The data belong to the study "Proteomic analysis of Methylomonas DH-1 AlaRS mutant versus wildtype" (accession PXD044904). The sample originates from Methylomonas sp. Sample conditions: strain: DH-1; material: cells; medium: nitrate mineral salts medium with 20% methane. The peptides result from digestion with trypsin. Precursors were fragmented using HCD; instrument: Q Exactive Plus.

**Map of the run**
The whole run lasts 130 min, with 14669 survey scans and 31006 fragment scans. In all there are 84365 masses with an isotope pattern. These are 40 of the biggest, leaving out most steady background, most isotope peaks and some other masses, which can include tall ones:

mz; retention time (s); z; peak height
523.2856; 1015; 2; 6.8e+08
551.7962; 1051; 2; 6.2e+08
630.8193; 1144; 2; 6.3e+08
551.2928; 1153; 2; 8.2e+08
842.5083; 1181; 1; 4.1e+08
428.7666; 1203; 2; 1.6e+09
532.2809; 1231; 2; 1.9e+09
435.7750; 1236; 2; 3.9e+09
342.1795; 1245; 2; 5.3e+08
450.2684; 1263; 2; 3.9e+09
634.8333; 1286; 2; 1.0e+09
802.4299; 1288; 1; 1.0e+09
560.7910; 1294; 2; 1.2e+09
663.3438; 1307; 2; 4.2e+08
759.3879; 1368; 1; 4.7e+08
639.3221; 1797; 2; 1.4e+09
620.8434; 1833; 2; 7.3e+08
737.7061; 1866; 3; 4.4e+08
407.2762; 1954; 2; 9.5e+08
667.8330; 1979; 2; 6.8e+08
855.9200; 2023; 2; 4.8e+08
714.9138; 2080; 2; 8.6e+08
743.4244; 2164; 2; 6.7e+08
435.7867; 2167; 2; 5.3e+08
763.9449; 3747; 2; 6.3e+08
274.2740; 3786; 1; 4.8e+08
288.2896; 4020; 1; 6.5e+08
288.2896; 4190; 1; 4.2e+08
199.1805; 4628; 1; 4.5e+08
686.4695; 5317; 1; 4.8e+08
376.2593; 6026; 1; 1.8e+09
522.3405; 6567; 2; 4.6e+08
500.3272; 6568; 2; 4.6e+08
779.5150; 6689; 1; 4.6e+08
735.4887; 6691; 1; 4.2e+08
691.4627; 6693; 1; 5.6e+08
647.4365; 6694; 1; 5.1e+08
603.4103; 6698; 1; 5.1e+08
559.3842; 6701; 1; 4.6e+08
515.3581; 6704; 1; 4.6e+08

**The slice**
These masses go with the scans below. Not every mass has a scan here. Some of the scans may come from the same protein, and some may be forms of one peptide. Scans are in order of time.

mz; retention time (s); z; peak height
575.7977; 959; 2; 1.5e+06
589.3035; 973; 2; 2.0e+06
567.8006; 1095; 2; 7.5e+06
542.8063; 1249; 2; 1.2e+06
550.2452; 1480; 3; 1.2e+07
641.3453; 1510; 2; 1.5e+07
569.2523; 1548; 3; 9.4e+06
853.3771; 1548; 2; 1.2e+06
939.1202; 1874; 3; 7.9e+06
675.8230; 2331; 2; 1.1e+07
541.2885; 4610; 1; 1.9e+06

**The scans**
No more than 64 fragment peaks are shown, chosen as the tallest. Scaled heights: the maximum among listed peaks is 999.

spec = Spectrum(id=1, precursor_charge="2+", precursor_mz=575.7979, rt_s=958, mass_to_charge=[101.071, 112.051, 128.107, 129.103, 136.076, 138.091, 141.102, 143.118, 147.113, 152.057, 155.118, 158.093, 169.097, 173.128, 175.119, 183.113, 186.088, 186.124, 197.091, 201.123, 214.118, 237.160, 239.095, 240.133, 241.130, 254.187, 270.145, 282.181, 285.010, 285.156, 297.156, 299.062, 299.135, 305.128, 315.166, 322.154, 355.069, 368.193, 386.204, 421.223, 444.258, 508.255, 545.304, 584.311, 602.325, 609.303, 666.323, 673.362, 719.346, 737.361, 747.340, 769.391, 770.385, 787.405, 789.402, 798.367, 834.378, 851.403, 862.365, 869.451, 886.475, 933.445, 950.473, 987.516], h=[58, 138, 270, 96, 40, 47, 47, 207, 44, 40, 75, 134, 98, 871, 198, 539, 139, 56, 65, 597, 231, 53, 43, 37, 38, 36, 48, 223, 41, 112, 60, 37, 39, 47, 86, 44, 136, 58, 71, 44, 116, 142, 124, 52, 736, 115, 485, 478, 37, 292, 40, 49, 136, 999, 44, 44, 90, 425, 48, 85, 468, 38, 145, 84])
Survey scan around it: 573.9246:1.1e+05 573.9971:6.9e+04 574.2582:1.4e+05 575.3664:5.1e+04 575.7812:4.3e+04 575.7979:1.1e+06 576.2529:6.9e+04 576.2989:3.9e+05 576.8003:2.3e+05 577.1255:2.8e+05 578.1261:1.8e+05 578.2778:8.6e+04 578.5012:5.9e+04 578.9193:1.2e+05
Fragment annotation:
y1 +R: 175.119
y2 +M(ox): 322.154
y3 +V: 421.223
y4 +S: 508.255
y5 +T: 609.303
y6 +G: 666.323
y7 +A: 737.361
y8 +N: 851.403
y9 +V: 950.473
b2 +VT: 201.123
y1-NH3: 158.093
y2-NH3: 305.128
y4-CH4SO: 444.258
y5-CH4SO: 545.304
y6-CH4SO: 602.325
y7-CH4SO: 673.362
y7-H2O: 719.346
y8-CH4SO: 787.405
y8-NH3: 834.378
y9-CH4SO: 886.475
y9-NH3: 933.445
y10-CH4SO: 987.516
b2-H2O: 183.113
b3-H2O: 282.181
a2: 173.128
internal NA: 186.088
internal VN-CO: 186.124
internal VN: 214.118
internal VNA: 285.156
internal TVN-H2O: 297.156
internal TVN: 315.166
internal TVNA: 386.204
Peptide matches:
- VTVNAGTSVM(ox)R (prob. 0.99)
From: Formate dehydrogenase (A1356_08805, A0AA91I621, Methylomonas koyamae)

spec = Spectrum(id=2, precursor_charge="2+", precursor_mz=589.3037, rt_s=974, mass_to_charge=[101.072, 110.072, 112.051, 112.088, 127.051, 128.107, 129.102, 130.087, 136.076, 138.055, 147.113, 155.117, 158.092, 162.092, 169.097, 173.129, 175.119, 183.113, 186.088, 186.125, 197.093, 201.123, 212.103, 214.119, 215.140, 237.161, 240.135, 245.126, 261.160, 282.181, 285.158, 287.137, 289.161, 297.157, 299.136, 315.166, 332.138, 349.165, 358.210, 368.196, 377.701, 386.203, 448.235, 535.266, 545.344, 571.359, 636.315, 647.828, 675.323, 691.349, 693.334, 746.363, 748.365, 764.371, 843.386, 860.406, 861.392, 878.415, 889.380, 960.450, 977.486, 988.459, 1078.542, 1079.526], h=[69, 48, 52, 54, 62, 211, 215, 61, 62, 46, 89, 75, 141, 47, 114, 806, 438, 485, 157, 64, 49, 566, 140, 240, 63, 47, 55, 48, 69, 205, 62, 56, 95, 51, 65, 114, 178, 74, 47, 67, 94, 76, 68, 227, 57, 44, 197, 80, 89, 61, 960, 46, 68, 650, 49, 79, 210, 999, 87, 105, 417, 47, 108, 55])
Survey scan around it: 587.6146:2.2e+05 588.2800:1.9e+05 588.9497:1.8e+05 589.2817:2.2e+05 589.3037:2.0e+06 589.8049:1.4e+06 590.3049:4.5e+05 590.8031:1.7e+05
Fragment annotation:
y1 +R: 175.119
y5: 636.315
y6 +G: 693.334
y7 +A: 764.371
y8 +N: 878.415
y9 +V: 977.486
b2 +VT: 201.123
y1-NH3: 158.092
y6-H2O: 675.323
y7-H2O: 746.363
y8-H2O: 860.406
y8-NH3: 861.392
y9-NH3: 960.450
b2-H2O: 183.113
b3-H2O: 282.181
a2: 173.129
internal NA: 186.088
internal VN-CO: 186.125
internal VN: 214.119
internal VNA: 285.158
internal TVN-H2O: 297.157
internal TVN: 315.166
internal TVNA: 386.203
immonium R-NH3: 112.088
Peptide matches:
- VTVNAGSSVM(cam)R (prob. 0.70)
From: a variant or close relative of Formate dehydrogenase (A1356_08805, A0AA91I621, Methylomonas koyamae), if the peptide is right

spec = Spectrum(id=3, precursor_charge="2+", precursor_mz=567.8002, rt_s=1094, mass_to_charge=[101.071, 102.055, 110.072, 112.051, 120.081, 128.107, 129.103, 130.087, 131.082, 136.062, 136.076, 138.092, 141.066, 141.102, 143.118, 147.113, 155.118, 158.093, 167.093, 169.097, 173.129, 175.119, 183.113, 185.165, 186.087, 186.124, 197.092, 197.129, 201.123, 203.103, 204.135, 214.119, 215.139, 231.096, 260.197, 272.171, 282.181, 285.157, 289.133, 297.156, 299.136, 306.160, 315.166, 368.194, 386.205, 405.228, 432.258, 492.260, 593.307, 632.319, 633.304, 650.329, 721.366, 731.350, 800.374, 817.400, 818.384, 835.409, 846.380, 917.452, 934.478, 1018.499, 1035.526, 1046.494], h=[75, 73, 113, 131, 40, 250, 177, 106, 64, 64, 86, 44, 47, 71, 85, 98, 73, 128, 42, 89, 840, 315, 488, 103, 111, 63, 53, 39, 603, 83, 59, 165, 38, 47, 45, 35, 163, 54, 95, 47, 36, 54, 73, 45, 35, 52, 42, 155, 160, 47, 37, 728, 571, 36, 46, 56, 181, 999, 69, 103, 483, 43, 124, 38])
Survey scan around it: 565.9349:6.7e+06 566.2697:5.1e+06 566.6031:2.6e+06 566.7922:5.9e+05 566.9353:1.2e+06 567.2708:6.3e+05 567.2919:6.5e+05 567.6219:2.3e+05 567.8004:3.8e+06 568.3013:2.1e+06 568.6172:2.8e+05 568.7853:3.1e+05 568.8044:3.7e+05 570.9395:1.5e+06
Against scan 1, the neutral mass is about 16.00 Da lighter. Shared peaks include that scan's b2 and y1. Moved by the same mass: scan 1's y2 to 306.160, y3 to 405.228, y4 to 492.260, y5 to 593.307, y6 to 650.329.
Fragment annotation:
y1 +R: 175.119
y2 +M: 306.160
y3 +V: 405.228
y4 +S: 492.260
y5 +T: 593.307
y5++: 297.156
y6 +G: 650.329
y7 +A: 721.366
y8 +N: 835.409
y9 +V: 934.478
y10 +T: 1035.526
b2 +VT: 201.123
y1-NH3: 158.093
y2-NH3: 289.133
y6-H2O: 632.319
y6-NH3: 633.304
y8-H2O: 817.400
y8-NH3: 818.384
y9-NH3: 917.452
y10-NH3: 1018.499
b2-H2O: 183.113
b3-H2O: 282.181
a2: 173.129
internal NA: 186.087
internal VN-CO: 186.124
internal VN: 214.119
internal VNA: 285.157
internal TVN: 315.166
internal TVNA: 386.205
Peptide matches:
- VTVNAGTSVMR (prob. 0.99)
From: Formate dehydrogenase (A1356_08805, A0AA91I621, Methylomonas koyamae)

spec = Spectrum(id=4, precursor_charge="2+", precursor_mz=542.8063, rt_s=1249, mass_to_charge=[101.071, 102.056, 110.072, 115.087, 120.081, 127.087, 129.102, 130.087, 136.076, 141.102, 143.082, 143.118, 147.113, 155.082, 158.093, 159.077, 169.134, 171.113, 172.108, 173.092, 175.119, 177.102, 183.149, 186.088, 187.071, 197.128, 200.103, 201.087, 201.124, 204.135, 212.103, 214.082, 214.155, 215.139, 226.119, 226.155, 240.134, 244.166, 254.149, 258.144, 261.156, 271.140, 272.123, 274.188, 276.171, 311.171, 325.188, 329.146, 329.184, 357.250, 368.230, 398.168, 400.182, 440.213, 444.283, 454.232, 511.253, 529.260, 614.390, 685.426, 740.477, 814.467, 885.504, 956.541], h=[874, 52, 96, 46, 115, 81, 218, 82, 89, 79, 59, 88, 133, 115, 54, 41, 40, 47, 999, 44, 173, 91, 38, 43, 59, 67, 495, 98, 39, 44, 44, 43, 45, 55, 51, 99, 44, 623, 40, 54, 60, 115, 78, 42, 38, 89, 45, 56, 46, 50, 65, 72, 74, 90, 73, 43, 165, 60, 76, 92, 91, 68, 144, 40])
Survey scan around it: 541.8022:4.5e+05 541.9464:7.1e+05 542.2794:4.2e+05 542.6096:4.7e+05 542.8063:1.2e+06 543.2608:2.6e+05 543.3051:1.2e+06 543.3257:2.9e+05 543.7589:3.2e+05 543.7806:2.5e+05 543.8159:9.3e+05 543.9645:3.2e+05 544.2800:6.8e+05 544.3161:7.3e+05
Fragment annotation:
y1 +K: 147.113
y2 +P: 244.166
y3 +I: 357.250
y4 +S: 444.283
y6 +GI: 614.390
y7 +A: 685.426
y8 +E: 814.467
y9 +A: 885.504
y10 +A: 956.541
b2 +(cam)-AA: 200.103
b3 +A: 271.140
b4 +E: 400.182
y1-H2O: 129.102
y1-NH3: 130.087
y2-H2O: 226.155
a1: 101.071
a2: 172.108
internal AA-CO: 115.087
internal AA: 143.082
internal GI-CO: 143.118
internal GI: 171.113
internal AE-CO: 173.092
internal AE: 201.087
internal IS: 201.124
internal GIS-H2O: 240.134
internal GIS: 258.144
internal AAE: 272.123
internal AEAG: 329.146
internal AGIS: 329.184
immonium E: 102.056
Peptide matches:
- (cam)-AAAEAGISIPK (prob. 0.85)
From: Formate dehydrogenase (A1356_08805, A0AA91I621, Methylomonas koyamae)

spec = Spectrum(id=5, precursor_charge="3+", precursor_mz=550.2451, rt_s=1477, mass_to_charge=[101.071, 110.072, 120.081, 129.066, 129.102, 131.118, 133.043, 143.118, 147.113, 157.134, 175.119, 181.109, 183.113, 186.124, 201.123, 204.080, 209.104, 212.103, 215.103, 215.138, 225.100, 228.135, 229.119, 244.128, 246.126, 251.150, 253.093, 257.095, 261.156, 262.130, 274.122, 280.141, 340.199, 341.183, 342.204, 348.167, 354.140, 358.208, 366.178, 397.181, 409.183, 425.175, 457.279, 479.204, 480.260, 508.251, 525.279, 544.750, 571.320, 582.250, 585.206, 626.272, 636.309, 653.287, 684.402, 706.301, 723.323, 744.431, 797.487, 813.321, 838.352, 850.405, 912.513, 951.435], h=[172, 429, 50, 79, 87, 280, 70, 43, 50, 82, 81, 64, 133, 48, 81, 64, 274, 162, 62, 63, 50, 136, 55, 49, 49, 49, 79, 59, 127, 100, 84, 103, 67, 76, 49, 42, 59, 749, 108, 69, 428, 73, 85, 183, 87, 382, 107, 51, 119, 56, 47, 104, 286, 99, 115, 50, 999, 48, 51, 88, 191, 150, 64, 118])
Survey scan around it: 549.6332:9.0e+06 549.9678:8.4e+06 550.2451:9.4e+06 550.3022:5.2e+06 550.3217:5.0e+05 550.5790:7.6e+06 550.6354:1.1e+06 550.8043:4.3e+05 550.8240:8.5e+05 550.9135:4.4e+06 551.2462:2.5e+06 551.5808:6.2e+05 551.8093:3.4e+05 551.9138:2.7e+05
Fragment annotation:
y1 +R: 175.119
y4 +GSC(cam): 479.204
y5 +F: 626.272
y6 +P: 723.323
y7 +D: 838.352
y8 +L: 951.435
y9++ +H: 544.750
b2 +LC(cam): 274.122
y6-NH3: 706.301
a2: 246.126
internal TDH: 354.140
internal DHL: 366.178
internal ATDH: 425.175
immonium H: 110.072
immonium F: 120.081
immonium C(cam): 133.043
Peptide matches:
- LC(cam)ATDHLDPFGSC(cam)R (prob. 0.99)
From: Formate dehydrogenase (A1356_08805, A0AA91I621, Methylomonas koyamae)
Probable second peptide in the scan: HAAEVQVDLINVPNK, charge 3, m/z 549.63; its peaks: y1 147.113, b2 209.104, y2 261.156, b3 280.141, y3 358.208, b4 409.183, y4 457.279, b5 508.251, y5 571.320, b6 636.309, y6 684.402, y7 797.487, b8 850.405, y8 912.513

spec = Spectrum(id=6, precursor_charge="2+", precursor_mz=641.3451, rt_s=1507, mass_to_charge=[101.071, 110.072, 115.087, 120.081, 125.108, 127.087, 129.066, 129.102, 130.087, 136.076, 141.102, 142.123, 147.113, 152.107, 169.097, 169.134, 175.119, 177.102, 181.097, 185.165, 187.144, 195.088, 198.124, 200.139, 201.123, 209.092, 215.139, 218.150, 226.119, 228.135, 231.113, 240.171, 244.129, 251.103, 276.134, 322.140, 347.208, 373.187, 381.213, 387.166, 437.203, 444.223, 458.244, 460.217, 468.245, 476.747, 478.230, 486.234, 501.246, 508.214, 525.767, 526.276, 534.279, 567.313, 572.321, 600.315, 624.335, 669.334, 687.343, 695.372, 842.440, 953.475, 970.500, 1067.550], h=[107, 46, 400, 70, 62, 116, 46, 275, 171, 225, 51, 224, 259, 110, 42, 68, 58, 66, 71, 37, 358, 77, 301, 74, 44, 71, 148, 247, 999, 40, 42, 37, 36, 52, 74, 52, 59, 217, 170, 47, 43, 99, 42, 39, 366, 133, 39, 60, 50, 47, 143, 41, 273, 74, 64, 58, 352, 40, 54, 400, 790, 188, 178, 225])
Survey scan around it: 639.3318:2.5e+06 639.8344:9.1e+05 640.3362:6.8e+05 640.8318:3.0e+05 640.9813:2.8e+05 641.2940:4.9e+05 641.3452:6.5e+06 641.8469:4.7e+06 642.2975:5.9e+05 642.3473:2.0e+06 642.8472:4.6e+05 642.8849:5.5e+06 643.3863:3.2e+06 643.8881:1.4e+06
Fragment annotation:
y1 +K: 147.113
y2 +A: 218.150
y3 +Y: 381.213
y4 +S: 468.245
y5 +V: 567.313
y6 +G: 624.335
y7 +A: 695.372
y8 +F: 842.440
y9 +Q: 970.500
y10 +P: 1067.550
y10++: 534.279
b2 +LT: 215.139
y1-H2O: 129.102
y1-NH3: 130.087
y2-H2O: 200.139
y2-NH3: 201.123
y9-NH3: 953.475
y9-H2O++: 476.747
y10-NH3++: 525.767
a2: 187.144
internal AG: 129.066
internal PQ-CO: 198.124
internal PQ: 226.119
internal AGV: 228.135
internal GVS: 244.129
internal SY: 251.103
internal QF: 276.134
internal SYA: 322.140
internal PQF: 373.187
internal PQFA: 444.223
internal PQFAG: 501.246
internal PQFAGV: 600.315
immonium Q: 101.071
immonium F: 120.081
immonium Y: 136.076
Peptide matches:
- LTPQFAGVSYAK (prob. 0.99)
From: a variant or close relative of Formate dehydrogenase (A1356_08805, A0AA91I621, Methylomonas koyamae)

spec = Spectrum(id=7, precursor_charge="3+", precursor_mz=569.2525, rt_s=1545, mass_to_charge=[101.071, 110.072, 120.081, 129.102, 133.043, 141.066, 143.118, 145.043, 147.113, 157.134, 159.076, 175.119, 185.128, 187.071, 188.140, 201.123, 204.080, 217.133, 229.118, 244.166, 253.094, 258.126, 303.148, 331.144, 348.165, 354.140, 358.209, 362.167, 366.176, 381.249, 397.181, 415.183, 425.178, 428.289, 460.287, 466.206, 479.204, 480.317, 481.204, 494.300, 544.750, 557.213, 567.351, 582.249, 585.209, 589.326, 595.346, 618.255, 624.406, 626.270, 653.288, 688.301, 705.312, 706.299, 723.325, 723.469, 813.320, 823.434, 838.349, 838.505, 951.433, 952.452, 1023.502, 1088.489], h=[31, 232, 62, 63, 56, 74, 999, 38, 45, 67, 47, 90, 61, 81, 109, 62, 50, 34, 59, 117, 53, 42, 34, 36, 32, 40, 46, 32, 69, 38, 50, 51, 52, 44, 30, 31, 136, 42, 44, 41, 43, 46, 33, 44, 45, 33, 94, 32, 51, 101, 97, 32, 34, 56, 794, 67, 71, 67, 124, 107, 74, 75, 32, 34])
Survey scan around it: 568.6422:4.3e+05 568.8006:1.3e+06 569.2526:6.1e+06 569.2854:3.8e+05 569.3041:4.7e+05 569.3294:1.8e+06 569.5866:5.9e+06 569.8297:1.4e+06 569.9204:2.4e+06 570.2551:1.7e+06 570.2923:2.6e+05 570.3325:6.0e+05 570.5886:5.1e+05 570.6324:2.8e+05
Relative to scan 5, this peptide measures about 57.02 Da heavier. Recurring here: that scan's y1, y4, y5, y6, y7, y8 and y9++. Moved by the same mass: scan 5's b2 to 331.144.
Fragment annotation:
y1 +R: 175.119
y4 +GSC(cam): 479.204
y5 +F: 626.270
y6 +P: 723.325
y6++: 362.167
y7 +D: 838.349
y8 +L: 951.433
y9 +H: 1088.489
y9++: 544.750
y12++ +ATD: 688.301
b2 +(cam)-LC(cam): 331.144
b5 +ATD: 618.255
y6-H2O: 705.312
y6-NH3: 706.299
a1: 143.118
a2: 303.148
internal LD-CO: 201.123
internal LD: 229.118
internal DH: 253.094
internal TDH: 354.140
internal DHL: 366.176
internal ATDH: 425.178
internal DHLD: 481.204
immonium H: 110.072
immonium F: 120.081
immonium C(cam): 133.043
Peptide matches:
- (cam)-LC(cam)ATDHLDPFGSC(cam)R (prob. 0.90)
From: Formate dehydrogenase (A1356_08805, A0AA91I621, Methylomonas koyamae)

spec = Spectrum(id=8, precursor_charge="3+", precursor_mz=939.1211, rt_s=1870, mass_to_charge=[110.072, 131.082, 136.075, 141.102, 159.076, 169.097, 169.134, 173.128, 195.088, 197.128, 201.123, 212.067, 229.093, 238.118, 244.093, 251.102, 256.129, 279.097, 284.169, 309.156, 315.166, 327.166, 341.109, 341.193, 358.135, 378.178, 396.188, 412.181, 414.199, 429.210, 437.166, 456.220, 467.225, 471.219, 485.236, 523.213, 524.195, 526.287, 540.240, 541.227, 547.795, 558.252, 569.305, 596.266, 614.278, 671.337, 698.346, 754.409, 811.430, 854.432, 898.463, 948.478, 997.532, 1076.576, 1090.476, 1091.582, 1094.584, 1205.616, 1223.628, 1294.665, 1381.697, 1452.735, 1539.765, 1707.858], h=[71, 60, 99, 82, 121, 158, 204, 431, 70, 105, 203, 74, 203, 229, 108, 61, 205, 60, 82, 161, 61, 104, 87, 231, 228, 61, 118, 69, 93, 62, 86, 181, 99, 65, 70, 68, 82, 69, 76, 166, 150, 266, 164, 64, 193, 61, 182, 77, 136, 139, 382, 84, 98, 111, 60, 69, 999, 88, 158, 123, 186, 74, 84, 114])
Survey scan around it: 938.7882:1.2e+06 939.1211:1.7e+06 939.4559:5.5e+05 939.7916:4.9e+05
Fragment annotation:
y2 +HK: 284.169
y3 +G: 341.193
y4 +D: 456.220
y5 +I: 569.305
y6 +E: 698.346
y7 +L: 811.430
y8 +S: 898.463
y9 +V: 997.532
y10 +P: 1094.584
y10++: 547.795
y11 +E: 1223.628
y12 +A: 1294.665
y13 +S: 1381.697
y14 +A: 1452.735
y15 +S: 1539.765
y17 +PA: 1707.858
y17++: 854.432
b2 +SL: 201.123
b3 +N: 315.166
b4 +N: 429.210
b5 +E: 558.252
b6 +I: 671.337
y10-H2O: 1076.576
y11-H2O: 1205.616
b4-NH3: 412.181
b5-H2O: 540.240
b5-NH3: 541.227
b10-NH3: 1090.476
a2: 173.128
internal GT-CO: 131.082
internal PA-CO: 141.102
internal GT: 159.076
internal PA: 169.097
internal PV-CO: 169.134
internal GH: 195.088
internal PV: 197.128
internal NN: 229.093
internal GTP-H2O: 238.118
internal NE: 244.093
internal DY-CO: 251.102
internal GTP: 256.129
internal DY: 279.097
internal GTPA: 327.166
internal NNE: 358.135
internal PASAS: 414.199
internal DYGT: 437.166
internal LNNE: 471.219
internal PASASA: 485.236
internal PVSLE: 526.287
immonium H: 110.072
immonium Y: 136.075
Peptide matches:
- SLNNEIDYGTPASASAEPVSLEIDGHK at M+1 (prob. 0.99)
From: Formate dehydrogenase (A1356_08805, A0AA91I621, Methylomonas koyamae)

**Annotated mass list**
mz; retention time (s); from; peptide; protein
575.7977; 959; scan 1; VTVNAGTSVM(ox)R; Formate dehydrogenase (A0AA91I621)
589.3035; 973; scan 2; VTVNAGSSVM(cam)R (uncertain); a variant or close relative of Formate dehydrogenase (A0AA91I621), if the peptide is right
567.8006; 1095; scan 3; VTVNAGTSVMR; Formate dehydrogenase (A0AA91I621)
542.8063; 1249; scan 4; (cam)-AAAEAGISIPK; Formate dehydrogenase (A0AA91I621)
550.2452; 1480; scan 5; LC(cam)ATDHLDPFGSC(cam)R; Formate dehydrogenase (A0AA91I621)
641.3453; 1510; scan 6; LTPQFAGVSYAK; a variant or close relative of Formate dehydrogenase (A0AA91I621)
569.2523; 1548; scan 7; (cam)-LC(cam)ATDHLDPFGSC(cam)R; Formate dehydrogenase (A0AA91I621)
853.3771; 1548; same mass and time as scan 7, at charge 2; (cam)-LC(cam)ATDHLDPFGSC(cam)R; Formate dehydrogenase (A0AA91I621)
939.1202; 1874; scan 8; SLNNEIDYGTPASASAEPVSLEIDGHK at M+1; Formate dehydrogenase (A0AA91I621)
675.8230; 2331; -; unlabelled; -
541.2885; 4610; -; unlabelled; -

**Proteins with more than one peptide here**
- Scans 1, 3, 4, 5, 6, 7 and 8: 5 peptides of Formate dehydrogenase (A1356_08805, A0AA91I621, Methylomonas koyamae) or of its close relatives. Scan 2 may belong here too.